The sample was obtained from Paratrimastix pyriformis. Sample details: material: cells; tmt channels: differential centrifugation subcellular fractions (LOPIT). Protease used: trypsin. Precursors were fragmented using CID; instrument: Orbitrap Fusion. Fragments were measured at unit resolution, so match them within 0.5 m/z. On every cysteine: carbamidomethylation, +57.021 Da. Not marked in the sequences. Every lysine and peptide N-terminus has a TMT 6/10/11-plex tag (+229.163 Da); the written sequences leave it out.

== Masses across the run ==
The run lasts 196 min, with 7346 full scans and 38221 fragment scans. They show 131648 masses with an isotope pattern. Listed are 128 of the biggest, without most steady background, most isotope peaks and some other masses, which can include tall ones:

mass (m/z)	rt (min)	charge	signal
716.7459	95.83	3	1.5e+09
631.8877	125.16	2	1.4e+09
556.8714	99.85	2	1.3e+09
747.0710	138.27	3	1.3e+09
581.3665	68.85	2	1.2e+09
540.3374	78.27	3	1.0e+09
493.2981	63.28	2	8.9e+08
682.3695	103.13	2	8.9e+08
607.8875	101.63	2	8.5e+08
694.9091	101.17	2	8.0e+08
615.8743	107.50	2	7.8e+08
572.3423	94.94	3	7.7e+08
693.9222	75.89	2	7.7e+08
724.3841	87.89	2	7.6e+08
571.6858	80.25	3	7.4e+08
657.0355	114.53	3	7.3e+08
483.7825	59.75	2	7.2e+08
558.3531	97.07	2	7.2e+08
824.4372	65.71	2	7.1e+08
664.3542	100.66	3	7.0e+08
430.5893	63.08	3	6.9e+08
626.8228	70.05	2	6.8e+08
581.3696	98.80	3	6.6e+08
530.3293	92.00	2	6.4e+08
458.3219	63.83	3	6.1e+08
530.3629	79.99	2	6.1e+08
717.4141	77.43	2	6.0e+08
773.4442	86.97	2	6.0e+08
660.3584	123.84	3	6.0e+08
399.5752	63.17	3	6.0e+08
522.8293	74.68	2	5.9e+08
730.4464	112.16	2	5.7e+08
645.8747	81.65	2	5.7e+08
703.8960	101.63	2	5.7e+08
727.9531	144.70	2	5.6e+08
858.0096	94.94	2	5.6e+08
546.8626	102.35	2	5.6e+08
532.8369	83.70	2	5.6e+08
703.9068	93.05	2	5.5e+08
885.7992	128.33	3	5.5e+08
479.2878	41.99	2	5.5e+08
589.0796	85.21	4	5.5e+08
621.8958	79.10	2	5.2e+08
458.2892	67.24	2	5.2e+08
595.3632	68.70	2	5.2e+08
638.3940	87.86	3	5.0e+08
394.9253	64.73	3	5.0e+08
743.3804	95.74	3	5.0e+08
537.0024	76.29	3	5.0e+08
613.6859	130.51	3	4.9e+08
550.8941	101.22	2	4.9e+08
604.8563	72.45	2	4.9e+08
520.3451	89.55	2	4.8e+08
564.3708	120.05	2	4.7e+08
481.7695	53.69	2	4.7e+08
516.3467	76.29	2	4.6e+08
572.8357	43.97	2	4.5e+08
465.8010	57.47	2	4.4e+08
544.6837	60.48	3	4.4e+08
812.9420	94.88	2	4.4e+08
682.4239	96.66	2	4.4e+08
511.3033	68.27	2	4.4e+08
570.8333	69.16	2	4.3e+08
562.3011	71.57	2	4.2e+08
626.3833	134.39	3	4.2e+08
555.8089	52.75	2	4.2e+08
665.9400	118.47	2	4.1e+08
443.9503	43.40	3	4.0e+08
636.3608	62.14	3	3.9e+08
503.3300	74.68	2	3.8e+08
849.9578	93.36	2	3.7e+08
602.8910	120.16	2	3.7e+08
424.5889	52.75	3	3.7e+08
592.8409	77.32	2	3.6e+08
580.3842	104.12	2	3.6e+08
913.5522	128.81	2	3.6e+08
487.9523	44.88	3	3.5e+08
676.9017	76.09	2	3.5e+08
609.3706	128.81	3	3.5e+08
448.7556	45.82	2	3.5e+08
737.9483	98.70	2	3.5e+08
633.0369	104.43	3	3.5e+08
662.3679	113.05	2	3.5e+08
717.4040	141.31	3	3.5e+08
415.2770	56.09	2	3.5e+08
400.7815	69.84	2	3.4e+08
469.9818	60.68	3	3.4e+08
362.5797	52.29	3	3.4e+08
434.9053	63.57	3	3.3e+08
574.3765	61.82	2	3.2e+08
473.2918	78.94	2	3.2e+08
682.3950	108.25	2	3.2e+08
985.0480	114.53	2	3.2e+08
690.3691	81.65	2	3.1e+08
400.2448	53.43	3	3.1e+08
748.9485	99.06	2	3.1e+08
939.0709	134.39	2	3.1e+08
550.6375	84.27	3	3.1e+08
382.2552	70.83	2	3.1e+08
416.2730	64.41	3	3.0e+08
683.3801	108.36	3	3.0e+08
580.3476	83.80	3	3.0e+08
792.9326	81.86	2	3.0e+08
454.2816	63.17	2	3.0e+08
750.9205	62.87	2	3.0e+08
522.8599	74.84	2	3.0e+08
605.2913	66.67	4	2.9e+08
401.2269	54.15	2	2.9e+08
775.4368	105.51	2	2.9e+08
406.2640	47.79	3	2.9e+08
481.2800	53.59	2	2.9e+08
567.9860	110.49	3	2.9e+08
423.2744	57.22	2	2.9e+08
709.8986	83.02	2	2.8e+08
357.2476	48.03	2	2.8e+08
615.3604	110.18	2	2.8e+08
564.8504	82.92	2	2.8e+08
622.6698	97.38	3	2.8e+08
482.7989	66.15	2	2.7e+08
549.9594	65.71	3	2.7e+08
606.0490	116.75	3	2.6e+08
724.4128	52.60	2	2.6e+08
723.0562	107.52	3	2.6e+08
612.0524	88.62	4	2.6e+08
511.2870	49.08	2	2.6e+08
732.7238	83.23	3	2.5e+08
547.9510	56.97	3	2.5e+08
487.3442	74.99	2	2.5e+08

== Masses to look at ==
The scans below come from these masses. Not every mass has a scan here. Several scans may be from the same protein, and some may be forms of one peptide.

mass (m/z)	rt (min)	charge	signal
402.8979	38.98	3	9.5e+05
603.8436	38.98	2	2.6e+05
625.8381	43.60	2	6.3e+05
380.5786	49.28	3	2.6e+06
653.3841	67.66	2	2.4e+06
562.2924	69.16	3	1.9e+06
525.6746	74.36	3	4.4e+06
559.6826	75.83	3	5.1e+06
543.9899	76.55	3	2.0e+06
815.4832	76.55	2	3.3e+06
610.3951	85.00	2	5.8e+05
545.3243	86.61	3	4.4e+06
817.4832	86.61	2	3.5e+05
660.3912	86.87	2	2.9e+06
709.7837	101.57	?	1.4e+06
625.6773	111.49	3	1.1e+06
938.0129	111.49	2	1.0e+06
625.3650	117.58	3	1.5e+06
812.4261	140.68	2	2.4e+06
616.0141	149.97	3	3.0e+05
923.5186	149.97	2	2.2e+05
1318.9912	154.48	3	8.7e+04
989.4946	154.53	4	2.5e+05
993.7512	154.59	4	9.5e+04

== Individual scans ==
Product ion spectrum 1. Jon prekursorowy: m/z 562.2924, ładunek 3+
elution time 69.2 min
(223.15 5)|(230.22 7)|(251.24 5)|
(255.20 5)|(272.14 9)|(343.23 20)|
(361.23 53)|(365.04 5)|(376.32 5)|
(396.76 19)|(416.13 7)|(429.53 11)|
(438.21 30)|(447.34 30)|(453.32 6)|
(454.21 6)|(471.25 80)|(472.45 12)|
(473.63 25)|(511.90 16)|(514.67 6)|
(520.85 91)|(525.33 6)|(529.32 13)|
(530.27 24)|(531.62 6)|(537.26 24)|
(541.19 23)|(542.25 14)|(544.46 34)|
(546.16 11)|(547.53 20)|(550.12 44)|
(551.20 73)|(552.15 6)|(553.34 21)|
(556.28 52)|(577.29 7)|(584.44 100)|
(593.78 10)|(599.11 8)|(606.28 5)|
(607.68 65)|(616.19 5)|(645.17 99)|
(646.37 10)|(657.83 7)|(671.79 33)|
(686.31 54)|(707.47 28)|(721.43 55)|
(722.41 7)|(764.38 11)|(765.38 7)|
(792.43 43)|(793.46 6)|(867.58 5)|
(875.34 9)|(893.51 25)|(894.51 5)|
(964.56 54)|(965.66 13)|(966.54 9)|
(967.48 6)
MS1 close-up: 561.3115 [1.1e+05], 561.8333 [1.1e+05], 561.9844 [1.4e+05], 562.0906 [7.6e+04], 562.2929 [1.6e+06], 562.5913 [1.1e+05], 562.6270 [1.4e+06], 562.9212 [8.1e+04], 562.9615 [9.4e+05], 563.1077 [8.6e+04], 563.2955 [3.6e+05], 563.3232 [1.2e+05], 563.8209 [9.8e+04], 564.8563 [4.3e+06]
Best hit: GENDFTAHLQAPR
ID confidence: 0.99
Fragment annotation: y2-NH3 (255.20), y2 (272.14), y3 (343.23), y6^2 (361.23), y7^2 (396.76), b2 (416.13), b6-H2O^2 or y8-H2O^2 (438.21), b6^2 or y8^2 (447.34), y4-H2O (453.32), y4 (471.25), y4 iso1 (472.45), y9-H2O^2 (511.90), y9^2 (520.85), b3 (530.27), b8^2 (551.20), precursor-H2O^3 (556.28), y5 (584.44), b9^2 (607.68), b4 (645.17), b4 iso1 (646.37), b10^2 (671.79), b11^2 (707.47), y6 (721.43), y6 iso1 (722.41), a5 (764.38), y7 or b5 (792.43), y8 or b6 (893.51), b7 (964.56), b7 iso1 (965.66)

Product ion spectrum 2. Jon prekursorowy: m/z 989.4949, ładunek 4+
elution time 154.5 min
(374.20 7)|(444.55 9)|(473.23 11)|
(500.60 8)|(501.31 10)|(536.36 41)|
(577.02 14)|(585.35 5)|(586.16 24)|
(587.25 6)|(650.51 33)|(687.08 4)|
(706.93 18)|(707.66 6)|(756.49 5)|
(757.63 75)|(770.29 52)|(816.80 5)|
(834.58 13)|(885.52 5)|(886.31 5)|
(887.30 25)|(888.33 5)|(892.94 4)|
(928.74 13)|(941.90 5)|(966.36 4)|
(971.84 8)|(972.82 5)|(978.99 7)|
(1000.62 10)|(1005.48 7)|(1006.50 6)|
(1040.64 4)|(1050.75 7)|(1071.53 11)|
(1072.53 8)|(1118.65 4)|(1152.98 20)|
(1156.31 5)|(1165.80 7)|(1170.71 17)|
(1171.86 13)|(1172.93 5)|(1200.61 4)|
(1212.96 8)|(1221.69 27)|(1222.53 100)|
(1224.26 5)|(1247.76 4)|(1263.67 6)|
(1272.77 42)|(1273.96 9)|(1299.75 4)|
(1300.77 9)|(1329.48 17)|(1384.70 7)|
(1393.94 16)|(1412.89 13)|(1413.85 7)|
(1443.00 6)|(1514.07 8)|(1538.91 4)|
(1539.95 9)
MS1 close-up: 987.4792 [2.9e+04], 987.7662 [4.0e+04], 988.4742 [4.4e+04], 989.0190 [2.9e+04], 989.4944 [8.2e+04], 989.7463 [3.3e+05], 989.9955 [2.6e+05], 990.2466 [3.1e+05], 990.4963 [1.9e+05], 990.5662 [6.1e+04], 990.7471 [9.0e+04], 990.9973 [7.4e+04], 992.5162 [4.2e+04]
Best hit: AAAEDEALAVEITPEMQTSTEPCEPGLEGLLVAQR
ID confidence: 0.99
Fragment annotation: y3 (374.20), b7^2 (444.55), y4 (473.23), b9^2 (536.36), y11^2 (577.02), y5 or b10^2 (586.16), b11^2 (650.51), b12^2 (706.93), y7 (756.49), b13^2 (757.63), y14^2 (770.29), y15^2 (834.58), y8 (885.52), b7 (887.30), b7 iso1 (888.33), y17^2 (928.74), y18^2 (978.99), b8 (1000.62), b18^2 (1050.75), b9 (1071.53), b9 iso1 (1072.53), b10 (1170.71), b10 iso1 (1171.86), y22^2 (1221.69), b11 (1299.75), b12 (1412.89), b12 iso1 (1413.85), y26^2 (1443.00), y14 (1538.91)

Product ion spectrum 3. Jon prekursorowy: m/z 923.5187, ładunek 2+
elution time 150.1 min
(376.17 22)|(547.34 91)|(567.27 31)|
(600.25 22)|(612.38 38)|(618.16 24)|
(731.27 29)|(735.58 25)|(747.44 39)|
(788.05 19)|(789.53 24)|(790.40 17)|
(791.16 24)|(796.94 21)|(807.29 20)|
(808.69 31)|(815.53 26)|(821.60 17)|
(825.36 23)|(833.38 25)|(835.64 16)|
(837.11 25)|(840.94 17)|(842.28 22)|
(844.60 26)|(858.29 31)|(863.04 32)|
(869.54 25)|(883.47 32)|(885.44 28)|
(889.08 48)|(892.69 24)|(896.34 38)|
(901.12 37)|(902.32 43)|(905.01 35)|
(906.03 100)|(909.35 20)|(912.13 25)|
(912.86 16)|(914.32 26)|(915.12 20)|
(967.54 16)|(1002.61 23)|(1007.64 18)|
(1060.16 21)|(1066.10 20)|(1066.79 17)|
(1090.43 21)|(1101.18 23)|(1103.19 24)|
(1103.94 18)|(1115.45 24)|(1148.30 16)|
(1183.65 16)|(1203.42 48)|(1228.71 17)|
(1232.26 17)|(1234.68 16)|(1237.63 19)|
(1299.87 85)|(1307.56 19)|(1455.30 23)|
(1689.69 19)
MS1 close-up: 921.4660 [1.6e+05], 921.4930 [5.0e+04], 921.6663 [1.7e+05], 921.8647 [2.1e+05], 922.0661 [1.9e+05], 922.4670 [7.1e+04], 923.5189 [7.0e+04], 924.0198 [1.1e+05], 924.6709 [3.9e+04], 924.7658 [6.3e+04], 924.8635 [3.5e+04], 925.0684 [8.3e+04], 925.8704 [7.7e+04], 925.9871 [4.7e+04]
Best hit: DSDAILGSFVPLINR
ID confidence: 0.99
Fragment annotation: b3 (547.34), b4-H2O (600.25), y5 (612.38), b4 (618.16), b5 (731.27), b6 (844.60), y7 (858.29), b7-H2O (883.47), precursor-H2O^2 (914.32), y9 (1002.61), y10 (1115.45), y11 (1228.71), b10 (1234.68), y12 (1299.87)

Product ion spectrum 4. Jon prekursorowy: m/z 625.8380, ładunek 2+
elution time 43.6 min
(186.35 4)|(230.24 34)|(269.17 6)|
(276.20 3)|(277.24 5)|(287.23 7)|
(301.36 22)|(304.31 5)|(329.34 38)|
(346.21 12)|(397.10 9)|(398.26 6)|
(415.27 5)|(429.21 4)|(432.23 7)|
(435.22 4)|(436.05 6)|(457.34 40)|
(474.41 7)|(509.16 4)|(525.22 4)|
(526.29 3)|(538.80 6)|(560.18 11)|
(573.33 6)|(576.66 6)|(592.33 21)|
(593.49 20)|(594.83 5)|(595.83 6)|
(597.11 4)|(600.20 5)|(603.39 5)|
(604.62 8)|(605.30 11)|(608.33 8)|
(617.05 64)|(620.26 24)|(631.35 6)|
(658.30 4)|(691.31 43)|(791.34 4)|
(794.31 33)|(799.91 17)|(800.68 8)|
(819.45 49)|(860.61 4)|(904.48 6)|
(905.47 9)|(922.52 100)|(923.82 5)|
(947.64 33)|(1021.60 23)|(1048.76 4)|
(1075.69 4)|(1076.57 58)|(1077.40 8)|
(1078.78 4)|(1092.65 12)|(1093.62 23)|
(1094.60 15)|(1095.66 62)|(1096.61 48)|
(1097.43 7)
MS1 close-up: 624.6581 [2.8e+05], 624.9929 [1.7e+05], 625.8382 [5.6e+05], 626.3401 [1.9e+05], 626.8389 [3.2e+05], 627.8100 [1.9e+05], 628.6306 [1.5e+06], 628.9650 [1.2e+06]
Best hit: VQYAQQER
ID confidence: 0.99
Fragment annotation: y2-NH3 (287.23), a1 (301.36), y2 (304.31), b1 (329.34), y3-NH3 (415.27), a2 (429.21), y3 (432.23), b2 (457.34), y4 (560.18), a3 (592.33), b3-NH3 (603.39), precursor-H2O^2 (617.05), b3 (620.26), y5 (631.35), b4 (691.31), y6 (794.31), b5 (819.45), y7-H2O (904.48), y7-NH3 (905.47), y7 (922.52), b6 (947.64), b7 (1076.57), b7 iso1 (1077.40)

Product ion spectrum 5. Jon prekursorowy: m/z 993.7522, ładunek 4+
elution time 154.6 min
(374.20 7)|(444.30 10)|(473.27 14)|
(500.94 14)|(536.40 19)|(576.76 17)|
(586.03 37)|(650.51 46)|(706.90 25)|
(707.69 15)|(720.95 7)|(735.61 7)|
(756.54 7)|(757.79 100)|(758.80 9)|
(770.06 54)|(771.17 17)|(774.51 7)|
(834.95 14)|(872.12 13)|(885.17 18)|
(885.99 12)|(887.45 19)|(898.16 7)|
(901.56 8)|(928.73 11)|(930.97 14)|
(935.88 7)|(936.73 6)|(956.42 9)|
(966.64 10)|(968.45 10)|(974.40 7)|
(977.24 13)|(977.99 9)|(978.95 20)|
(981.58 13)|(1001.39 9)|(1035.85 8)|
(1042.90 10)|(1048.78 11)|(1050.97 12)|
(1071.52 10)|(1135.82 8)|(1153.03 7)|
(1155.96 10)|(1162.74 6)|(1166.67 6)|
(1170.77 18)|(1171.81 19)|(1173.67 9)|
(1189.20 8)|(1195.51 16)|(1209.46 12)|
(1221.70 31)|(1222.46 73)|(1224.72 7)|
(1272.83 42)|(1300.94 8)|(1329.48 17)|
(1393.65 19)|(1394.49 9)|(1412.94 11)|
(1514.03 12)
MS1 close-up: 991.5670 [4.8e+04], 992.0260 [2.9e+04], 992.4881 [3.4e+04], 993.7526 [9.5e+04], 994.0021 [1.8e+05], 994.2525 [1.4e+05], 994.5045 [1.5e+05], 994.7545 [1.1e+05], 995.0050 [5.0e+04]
Best hit: AAAEDEALAVEITPEM(+15.99)QTSTEPCEPGLEGLLVAQR via the M+1 peak
ID confidence: 0.90
Fragment annotation: y3 (374.20), y4 (473.27), b8^2 (500.94), b10^2 or y5 (586.03), b11^2 (650.51), y7 (756.54), y14^2 (770.06), b7 (887.45), y17^2 (928.73), y18^2 (978.95), y9-NH3 (981.58), y19^2 (1042.90), b9 (1071.52), y11-NH3 (1135.82), b20^2 (1153.03), b10 (1170.77)

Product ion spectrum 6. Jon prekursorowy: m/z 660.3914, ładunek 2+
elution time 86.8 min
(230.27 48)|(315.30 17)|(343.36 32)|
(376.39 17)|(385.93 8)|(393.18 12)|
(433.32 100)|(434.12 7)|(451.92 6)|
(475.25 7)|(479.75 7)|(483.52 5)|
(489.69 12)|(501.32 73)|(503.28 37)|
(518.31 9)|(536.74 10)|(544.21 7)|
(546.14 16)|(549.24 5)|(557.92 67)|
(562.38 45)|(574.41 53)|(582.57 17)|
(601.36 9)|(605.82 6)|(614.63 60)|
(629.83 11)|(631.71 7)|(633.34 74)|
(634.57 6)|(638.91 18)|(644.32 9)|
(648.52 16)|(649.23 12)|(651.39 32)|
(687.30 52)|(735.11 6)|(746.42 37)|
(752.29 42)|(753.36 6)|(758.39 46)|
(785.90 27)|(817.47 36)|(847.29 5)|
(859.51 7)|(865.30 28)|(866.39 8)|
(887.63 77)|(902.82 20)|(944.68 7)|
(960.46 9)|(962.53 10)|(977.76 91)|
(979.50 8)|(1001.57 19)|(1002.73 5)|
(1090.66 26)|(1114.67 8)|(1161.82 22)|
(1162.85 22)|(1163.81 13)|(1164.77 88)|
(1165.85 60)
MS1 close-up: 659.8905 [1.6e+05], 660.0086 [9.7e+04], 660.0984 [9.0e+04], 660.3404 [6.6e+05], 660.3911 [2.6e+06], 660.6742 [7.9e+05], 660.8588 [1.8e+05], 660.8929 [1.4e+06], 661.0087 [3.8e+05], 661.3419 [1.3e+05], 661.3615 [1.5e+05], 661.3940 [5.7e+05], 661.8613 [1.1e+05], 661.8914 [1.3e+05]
Best hit: LCALAEGK
ID confidence: 0.99
Fragment annotation: a1 (315.30), b1 (343.36), y1 (376.39), y2 (433.32), y2 iso1 (434.12), a2 (475.25), b2 (503.28), y3-H2O (544.21), a3 (546.14), y3 (562.38), b3 (574.41), y4 (633.34), precursor-H2O^2 (651.39), b4 (687.30), y5 (746.42), b5 (758.39), y6 (817.47), a6 (859.51), b6 (887.63), b7 (944.68), y7-NH3 (960.46), y7 (977.76)

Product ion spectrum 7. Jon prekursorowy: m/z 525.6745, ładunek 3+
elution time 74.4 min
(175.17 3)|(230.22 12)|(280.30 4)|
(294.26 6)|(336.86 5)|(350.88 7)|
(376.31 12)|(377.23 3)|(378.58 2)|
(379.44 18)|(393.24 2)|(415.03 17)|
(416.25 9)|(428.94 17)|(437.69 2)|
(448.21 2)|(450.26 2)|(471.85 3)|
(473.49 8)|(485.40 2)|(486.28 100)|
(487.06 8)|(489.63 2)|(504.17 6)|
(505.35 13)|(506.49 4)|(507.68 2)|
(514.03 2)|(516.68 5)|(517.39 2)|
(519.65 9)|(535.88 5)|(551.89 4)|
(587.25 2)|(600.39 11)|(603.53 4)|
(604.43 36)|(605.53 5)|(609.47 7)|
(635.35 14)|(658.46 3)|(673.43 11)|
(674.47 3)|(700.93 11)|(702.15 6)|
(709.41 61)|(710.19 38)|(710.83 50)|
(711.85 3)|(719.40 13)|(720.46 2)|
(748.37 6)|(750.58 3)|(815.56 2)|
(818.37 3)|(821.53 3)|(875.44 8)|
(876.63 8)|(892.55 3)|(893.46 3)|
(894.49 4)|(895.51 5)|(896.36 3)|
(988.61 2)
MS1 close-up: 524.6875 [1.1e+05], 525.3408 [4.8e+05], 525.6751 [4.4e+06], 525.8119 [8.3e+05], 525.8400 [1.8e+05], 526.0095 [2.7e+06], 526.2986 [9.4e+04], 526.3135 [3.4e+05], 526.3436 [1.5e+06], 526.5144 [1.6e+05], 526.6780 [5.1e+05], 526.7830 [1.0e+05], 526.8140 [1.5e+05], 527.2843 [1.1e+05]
Best hit: KLGVDVEK
ID confidence: 0.99
Fragment annotation: b2^2 (350.88), y1 (376.31), y1 iso1 (377.23), b3^2 (379.44), b4^2 (428.94), b5^2 (486.28), y2 (505.35), y2 iso1 (506.49), precursor-H2O^3 (519.65), b6^2 (535.88), b7^2 (600.39), y3 (604.43), y3 iso1 (605.53), y4 (719.40), y4 iso1 (720.46), y6 (875.44), y7 (988.61)

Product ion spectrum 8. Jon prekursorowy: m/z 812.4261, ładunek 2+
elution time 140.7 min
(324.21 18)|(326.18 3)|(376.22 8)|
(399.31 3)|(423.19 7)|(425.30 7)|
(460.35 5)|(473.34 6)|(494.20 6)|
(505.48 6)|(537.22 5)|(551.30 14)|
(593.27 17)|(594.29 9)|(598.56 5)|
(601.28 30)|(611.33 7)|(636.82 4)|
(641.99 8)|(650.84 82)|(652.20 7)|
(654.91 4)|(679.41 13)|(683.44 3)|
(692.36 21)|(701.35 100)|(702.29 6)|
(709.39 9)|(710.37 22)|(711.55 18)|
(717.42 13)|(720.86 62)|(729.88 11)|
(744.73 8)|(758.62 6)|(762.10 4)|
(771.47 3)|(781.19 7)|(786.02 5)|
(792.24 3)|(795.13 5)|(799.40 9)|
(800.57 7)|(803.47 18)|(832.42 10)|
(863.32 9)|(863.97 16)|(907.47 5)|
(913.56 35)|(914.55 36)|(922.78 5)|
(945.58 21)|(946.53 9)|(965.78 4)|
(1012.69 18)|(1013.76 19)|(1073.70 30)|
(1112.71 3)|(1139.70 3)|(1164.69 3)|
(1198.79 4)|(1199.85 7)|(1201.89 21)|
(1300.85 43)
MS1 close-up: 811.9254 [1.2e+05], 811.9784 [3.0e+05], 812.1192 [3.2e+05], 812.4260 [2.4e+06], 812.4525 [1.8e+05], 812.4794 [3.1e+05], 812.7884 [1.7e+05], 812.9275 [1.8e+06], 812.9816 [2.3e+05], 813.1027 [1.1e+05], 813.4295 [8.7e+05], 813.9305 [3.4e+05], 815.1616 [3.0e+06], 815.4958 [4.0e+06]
Best hit: TESGLDLQQVTGF
ID confidence: 0.99
Fragment annotation: y3 (324.21), y4 (423.19), b2 (460.35), y5 (551.30), y6 (679.41), b5 (717.42), precursor-H2O^2 (803.47), b6 (832.42), y8 (907.47), b7 (945.58), b7 iso1 (946.53), b8 (1073.70), y11 (1164.69), b10 (1300.85)

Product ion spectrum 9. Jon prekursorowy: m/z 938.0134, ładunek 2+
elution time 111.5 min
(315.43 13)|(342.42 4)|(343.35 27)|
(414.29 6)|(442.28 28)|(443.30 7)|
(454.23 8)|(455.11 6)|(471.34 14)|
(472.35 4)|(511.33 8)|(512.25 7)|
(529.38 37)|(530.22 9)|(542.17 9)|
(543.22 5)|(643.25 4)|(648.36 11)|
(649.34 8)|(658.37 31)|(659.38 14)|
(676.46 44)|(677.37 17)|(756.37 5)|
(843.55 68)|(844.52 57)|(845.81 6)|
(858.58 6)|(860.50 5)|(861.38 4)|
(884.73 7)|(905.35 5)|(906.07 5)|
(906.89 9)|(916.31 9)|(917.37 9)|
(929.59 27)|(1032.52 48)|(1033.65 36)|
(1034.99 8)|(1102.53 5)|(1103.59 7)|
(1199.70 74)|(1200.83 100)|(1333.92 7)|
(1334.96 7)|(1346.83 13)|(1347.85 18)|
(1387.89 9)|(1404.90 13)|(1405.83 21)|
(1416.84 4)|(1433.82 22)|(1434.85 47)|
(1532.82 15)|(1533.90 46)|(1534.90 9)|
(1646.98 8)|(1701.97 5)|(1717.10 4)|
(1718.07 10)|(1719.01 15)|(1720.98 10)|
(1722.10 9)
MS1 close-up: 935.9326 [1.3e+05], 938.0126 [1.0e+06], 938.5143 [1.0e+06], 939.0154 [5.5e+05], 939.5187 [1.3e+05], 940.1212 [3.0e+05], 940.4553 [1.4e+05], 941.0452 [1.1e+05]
Best hit: IVSFPSGDSLTAPAQR
ID confidence: 0.99
Fragment annotation: a1 (315.43), b1 (343.35), b2 (442.28), b2 iso1 (443.30), y4-NH3 (454.23), y4 (471.34), y4 iso1 (472.35), b3-H2O (511.33), b3 (529.38), b3 iso1 (530.22), b4-H2O (658.37), b4-H2O iso1 (659.38), b4 (676.46), b4 iso1 (677.37), y7 (756.37), y8 (843.55), b6 (860.50), b8 (1032.52), b8 iso1 (1033.65), y11 (1102.53), y12 (1199.70), b11 (1333.92), b11 iso1 (1334.96), y13 (1346.83), b12 (1404.90), y14-NH3 (1416.84), y14 (1433.82), y15 (1532.82)

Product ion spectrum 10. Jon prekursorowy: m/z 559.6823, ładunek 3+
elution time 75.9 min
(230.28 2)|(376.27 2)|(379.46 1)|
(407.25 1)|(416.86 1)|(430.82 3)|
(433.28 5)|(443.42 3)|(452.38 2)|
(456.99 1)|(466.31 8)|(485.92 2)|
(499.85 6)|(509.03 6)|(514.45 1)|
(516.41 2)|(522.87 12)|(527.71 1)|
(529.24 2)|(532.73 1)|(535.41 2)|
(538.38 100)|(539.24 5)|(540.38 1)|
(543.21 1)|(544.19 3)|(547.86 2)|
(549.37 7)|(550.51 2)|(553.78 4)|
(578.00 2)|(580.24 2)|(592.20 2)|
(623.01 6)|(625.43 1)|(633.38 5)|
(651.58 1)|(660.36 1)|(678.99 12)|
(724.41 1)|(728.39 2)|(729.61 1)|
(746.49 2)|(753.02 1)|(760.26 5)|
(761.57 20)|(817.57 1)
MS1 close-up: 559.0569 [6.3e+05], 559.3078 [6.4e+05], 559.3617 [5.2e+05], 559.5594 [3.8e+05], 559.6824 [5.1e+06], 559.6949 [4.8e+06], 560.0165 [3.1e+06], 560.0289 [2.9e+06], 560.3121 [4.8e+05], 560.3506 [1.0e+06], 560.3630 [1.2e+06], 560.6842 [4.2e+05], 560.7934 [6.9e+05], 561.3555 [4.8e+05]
Against scan 6, this peptide measures about 357.26 Da heavier. The peaks in common include scan 6's y2, y4 and y5.
Best hit: KLCALAEGK
ID confidence: 0.99
Fragment annotation: b3^2 (430.82), y2 (433.28), b4^2 (466.31), b5^2 (522.87), b6-H2O^2 (549.37), precursor-H2O^3 (553.78), b7^2 (623.01), y4 (633.38), y5 (746.49)

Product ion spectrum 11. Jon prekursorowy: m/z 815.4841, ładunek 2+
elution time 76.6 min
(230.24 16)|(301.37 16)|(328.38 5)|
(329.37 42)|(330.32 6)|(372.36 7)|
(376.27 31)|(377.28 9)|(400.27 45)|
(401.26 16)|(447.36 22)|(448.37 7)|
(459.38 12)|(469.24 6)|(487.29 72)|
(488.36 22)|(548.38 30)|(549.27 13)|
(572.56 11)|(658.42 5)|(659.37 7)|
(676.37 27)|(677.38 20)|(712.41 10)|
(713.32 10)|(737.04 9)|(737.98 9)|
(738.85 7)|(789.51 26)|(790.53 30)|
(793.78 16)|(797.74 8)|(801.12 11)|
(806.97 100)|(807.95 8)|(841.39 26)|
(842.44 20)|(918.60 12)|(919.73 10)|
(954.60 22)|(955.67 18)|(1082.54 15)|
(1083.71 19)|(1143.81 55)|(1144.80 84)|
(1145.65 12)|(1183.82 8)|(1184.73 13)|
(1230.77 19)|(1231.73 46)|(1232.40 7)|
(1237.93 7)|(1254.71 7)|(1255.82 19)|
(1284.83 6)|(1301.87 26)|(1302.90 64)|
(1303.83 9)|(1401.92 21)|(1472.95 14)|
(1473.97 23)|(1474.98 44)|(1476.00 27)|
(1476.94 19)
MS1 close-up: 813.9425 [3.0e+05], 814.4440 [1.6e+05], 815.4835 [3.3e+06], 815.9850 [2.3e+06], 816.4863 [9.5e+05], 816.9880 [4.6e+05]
Best hit: VASPQELQTAK
ID confidence: 0.99
Fragment annotation: a1 (301.37), b1 (329.37), a2 (372.36), y1 (376.27), y1 iso1 (377.28), b2 (400.27), b2 iso1 (401.26), y2 (447.36), y2 iso1 (448.37), a3 (459.38), b3-H2O (469.24), b3 (487.29), b3 iso1 (488.36), y3 (548.38), y3 iso1 (549.27), y8^2 (572.56), y4-H2O (658.42), y4-NH3 (659.37), y4 (676.37), b5 (712.41), y5 (789.51), precursor-H2O^2 (806.97), b6 (841.39), y6 (918.60), b7 (954.60), b8 (1082.54), y8 (1143.81), b9 (1183.82), y9 (1230.77), b10 (1254.71), y10-NH3 (1284.83), y10 (1301.87)

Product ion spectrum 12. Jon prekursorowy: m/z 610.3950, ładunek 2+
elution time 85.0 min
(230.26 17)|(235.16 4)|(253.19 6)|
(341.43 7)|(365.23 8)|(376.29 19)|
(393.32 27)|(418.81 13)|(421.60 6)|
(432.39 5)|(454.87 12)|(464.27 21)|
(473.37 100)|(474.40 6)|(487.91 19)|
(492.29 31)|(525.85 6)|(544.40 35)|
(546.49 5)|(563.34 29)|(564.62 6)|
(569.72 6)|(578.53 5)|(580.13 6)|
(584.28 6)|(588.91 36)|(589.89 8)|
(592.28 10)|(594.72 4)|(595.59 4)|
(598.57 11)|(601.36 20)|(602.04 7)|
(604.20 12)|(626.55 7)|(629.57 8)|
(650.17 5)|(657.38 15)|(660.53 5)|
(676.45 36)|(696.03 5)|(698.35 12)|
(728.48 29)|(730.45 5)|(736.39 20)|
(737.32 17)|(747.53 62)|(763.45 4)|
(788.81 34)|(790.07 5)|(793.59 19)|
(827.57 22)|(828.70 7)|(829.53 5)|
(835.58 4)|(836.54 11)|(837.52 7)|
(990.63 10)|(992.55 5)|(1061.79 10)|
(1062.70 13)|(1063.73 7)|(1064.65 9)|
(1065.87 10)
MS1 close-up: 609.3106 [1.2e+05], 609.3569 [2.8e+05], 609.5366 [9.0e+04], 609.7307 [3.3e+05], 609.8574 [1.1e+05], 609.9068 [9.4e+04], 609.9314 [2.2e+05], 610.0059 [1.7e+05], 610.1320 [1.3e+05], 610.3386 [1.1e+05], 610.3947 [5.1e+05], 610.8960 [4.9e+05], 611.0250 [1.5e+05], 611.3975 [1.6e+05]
Best hit: YVALAPK
ID confidence: 0.99
Fragment annotation: a1 (365.23), y1 (376.29), b1 (393.32), a2 (464.27), y2 (473.37), b2 (492.29), y3 (544.40), b3 (563.34), precursor-H2O^2 (601.36), y4 (657.38), b4 (676.45), y5 (728.48), b5-NH3 (730.45), b5 (747.53), y6 (827.57), y6 iso1 (828.70)

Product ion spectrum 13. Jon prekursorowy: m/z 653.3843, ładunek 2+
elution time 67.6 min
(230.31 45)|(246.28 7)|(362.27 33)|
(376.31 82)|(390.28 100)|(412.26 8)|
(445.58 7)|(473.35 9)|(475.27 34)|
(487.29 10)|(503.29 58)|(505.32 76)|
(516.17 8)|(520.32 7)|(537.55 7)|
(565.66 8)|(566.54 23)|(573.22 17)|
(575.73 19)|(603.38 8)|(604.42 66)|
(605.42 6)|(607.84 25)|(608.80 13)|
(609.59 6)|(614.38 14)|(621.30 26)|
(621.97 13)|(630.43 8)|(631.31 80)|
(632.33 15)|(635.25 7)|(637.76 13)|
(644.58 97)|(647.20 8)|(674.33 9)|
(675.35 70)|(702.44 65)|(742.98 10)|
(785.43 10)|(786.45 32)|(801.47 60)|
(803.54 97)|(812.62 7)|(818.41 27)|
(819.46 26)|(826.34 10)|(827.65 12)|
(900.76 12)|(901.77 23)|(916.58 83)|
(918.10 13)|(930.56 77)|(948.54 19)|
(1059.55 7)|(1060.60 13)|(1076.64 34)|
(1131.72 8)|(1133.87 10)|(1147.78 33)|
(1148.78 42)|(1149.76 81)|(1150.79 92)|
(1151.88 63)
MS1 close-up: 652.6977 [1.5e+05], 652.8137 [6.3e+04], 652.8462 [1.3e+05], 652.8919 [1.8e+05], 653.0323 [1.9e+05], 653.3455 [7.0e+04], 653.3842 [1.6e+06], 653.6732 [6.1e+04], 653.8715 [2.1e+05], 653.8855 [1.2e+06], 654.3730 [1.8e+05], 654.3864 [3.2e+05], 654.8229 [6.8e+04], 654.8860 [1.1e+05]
Best hit: CIQAVEK
ID confidence: 0.99
Fragment annotation: a1 (362.27), y1 (376.31), b1 (390.28), a2 (475.27), y2-H2O (487.29), b2 (503.29), y2 (505.32), a3 (603.38), y3 (604.42), y3 iso1 (605.42), b3-NH3 (614.38), b3 (631.31), b3 iso1 (632.33), precursor-H2O^2 (644.58), y4 (675.35), b4 (702.44), y5-H2O (785.43), b5 (801.47), y5 (803.54), y6 (916.58), b6 (930.56)

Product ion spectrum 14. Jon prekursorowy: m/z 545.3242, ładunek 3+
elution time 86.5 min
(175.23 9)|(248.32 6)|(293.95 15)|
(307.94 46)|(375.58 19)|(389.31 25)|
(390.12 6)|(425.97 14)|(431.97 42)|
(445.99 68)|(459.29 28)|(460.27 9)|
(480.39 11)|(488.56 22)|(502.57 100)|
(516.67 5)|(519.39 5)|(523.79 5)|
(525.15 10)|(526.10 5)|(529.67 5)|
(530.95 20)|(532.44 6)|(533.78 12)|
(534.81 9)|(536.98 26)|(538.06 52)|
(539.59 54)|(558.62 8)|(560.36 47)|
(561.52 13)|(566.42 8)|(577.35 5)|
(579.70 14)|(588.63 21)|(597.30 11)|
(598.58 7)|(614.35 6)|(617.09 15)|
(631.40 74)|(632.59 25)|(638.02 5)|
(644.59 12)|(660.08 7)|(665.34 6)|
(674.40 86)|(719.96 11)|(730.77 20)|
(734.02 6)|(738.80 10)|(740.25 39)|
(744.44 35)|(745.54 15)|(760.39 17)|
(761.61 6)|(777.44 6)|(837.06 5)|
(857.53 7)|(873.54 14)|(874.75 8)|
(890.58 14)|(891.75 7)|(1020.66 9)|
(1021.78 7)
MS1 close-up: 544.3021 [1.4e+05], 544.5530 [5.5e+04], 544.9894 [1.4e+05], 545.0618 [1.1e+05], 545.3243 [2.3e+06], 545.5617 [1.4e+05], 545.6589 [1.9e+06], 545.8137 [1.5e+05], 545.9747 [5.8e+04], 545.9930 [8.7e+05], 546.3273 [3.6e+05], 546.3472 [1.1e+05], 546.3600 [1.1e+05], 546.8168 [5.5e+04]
Best hit: RVEYLLATGNLR
ID confidence: 0.99
Fragment annotation: y1 (175.23), b3^2 (307.94), b4^2 (389.31), b5^2 (445.99), y4 (459.29), y4 iso1 (460.27), b6^2 (502.57), b7^2 (538.06), precursor-H2O^3 (539.59), y5 (560.36), y5 iso1 (561.52), y10-H2O^2 (566.42), b8^2 (588.63), b3-NH3 (597.30), b9^2 (617.09), y6 (631.40), y6 iso1 (632.59), b11^2 (730.77), y7 (744.44), y7 iso1 (745.54), b4-NH3 (760.39), b4 (777.44), y8 (857.53), b5-NH3 (873.54), b5 (890.58), b5 iso1 (891.75), y9 (1020.66), y9 iso1 (1021.78)

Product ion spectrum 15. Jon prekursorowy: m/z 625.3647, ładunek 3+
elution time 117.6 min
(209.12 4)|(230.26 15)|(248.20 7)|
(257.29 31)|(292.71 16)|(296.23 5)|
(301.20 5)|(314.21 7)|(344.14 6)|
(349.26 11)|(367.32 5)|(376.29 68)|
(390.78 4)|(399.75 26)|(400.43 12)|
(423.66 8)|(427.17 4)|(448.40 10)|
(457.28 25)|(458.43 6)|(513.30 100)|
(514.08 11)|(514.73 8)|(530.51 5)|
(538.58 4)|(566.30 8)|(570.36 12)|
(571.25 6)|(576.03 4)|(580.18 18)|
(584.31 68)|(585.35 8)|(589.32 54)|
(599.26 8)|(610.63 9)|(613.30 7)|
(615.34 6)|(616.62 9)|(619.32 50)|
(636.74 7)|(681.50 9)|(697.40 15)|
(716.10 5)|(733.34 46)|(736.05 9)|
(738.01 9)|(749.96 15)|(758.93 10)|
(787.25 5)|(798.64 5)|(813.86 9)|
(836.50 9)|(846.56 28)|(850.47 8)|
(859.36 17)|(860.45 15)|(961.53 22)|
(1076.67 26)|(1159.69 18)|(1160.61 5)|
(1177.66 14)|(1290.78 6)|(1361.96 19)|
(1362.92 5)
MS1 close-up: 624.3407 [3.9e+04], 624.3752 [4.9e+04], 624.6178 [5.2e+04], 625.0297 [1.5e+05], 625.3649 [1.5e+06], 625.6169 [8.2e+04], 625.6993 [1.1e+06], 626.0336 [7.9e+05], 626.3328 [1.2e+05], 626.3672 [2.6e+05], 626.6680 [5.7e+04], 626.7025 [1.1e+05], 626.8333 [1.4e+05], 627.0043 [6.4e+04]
Best hit: AVLGYLDDTLAHK
ID confidence: 0.99
Fragment annotation: y2^2 or b3^2 (257.29), y3^2 (292.71), b1 (301.20), y4^2 (349.26), y1 (376.29), y5^2 (399.75), b6^2 (423.66), y6-H2O^2 (448.40), y6^2 (457.28), y2 or b3 (513.30), y7^2 (514.73), y3-H2O (566.30), b4 (570.36), y3 (584.31), y3 iso1 (585.35), b9^2 (589.32), precursor-H2O^3 (619.32), y10^2 or b11^2 (681.50), y4 (697.40), b5 (733.34), y11^2 (738.01), b12^2 (749.96), y5 (798.64), b6 (846.56), b7 (961.53), b8 (1076.67), b9-H2O (1159.69), b9-H2O iso1 (1160.61), b9 (1177.66), b10 (1290.78), y10 or b11 (1361.96)

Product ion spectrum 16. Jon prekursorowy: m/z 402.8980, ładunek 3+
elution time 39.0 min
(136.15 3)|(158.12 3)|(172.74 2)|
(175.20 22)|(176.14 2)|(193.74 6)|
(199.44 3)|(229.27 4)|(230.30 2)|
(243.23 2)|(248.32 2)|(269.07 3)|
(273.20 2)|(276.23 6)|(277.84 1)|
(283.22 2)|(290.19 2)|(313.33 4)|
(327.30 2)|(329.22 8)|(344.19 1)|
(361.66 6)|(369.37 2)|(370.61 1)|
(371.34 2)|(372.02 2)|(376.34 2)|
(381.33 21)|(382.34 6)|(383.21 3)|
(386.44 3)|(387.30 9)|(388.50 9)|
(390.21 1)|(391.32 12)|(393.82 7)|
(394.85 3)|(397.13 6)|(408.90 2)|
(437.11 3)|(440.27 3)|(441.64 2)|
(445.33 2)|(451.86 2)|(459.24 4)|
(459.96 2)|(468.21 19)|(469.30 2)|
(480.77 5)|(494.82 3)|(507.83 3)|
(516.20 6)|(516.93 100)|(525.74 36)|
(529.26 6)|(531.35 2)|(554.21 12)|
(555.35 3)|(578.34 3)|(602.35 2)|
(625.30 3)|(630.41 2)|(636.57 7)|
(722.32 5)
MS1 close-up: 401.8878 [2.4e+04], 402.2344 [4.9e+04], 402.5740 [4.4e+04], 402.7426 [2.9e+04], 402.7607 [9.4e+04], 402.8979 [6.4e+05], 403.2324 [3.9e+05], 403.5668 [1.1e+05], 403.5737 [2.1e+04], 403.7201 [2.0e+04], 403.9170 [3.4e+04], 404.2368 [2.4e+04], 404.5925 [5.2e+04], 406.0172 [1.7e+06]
Best hit: RVPAYTDR
ID confidence: 0.99
Fragment annotation: imm. Y (136.15), y1 (175.20), y5^2 (313.33), b1 (386.44), y3 (391.32), b2-NH3 (468.21), b2-NH3 iso1 (469.30), b7^2 (516.93), y4 (554.21), y4 iso1 (555.35), y5 (625.30), y6 (722.32)

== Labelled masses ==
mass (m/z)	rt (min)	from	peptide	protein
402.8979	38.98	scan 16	RVPAYTDR	Phosphatidylinositol-3 (A0ABQ8UHN8)
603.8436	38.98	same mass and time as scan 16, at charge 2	RVPAYTDR	Phosphatidylinositol-3 (A0ABQ8UHN8)
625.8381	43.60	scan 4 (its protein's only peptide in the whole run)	VQYAQQER	RRM domain-containing protein (A0ABQ8V008) (rests on one peptide)
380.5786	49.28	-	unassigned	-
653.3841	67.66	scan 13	CIQAVEK	protein disulfide-isomerase (A0ABQ8ULF6)
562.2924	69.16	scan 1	GENDFTAHLQAPR	Uncharacterized protein (A0ABQ8UF06)
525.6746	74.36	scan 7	KLGVDVEK	protein disulfide-isomerase (A0ABQ8ULF6)
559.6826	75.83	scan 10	KLCALAEGK	DNA-directed RNA polymerase (A0ABQ8U6H2)
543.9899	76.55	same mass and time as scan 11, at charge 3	VASPQELQTAK	protein disulfide-isomerase (A0ABQ8ULF6)
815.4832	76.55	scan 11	VASPQELQTAK	protein disulfide-isomerase (A0ABQ8ULF6)
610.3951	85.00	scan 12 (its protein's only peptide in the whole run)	YVALAPK	Microtubule-associated protein (A0ABQ8UXW9) (rests on one peptide)
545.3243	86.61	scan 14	RVEYLLATGNLR	DNA-directed RNA polymerase (A0ABQ8U6H2)
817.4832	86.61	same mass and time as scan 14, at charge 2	RVEYLLATGNLR	DNA-directed RNA polymerase (A0ABQ8U6H2)
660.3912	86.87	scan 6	LCALAEGK	DNA-directed RNA polymerase (A0ABQ8U6H2)
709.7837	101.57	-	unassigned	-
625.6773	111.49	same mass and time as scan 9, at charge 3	IVSFPSGDSLTAPAQR	Phosphatidylinositol-3 (A0ABQ8UHN8)
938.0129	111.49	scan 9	IVSFPSGDSLTAPAQR	Phosphatidylinositol-3 (A0ABQ8UHN8)
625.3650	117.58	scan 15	AVLGYLDDTLAHK	Uncharacterized protein (A0ABQ8UF06)
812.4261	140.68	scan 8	TESGLDLQQVTGF	DNA-directed RNA polymerase (A0ABQ8U6H2)
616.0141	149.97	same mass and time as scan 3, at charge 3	DSDAILGSFVPLINR	Uncharacterized protein (A0ABQ8UF06)
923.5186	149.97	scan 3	DSDAILGSFVPLINR	Uncharacterized protein (A0ABQ8UF06)
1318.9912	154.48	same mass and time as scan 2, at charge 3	AAAEDEALAVEITPEMQTSTEPCEPGLEGLLVAQR	Uncharacterized protein (A0ABQ8UF06)
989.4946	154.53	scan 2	AAAEDEALAVEITPEMQTSTEPCEPGLEGLLVAQR	Uncharacterized protein (A0ABQ8UF06)
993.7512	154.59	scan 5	AAAEDEALAVEITPEM(+15.99)QTSTEPCEPGLEGLLVAQR via the M+1 peak	Uncharacterized protein (A0ABQ8UF06)

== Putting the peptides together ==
- Scans 1, 2, 3, 5 and 15: 4 peptides of Uncharacterized protein (PAPYR_6547, A0ABQ8UF06). These scans cover residues 114-128, 379-391, 393-405 and 583-617 of its 1168 residues.
- Scans 6, 8, 10 and 14: 4 peptides of DNA-directed RNA polymerase (PAPYR_13496, A0ABQ8U6H2). These scans cover residues 4-12 and 83-107 of its 151 residues.
- Scans 7, 11 and 13: 3 peptides of protein disulfide-isomerase (PAPYR_3746, A0ABQ8ULF6). These scans cover residues 106-112, 266-273 and 563-573 of its 682 residues.
- Scans 9 and 16: 2 peptides of Phosphatidylinositol-3 (PAPYR_5526, A0ABQ8UHN8). These scans cover residues 699-706 and 803-818 of its 937 residues.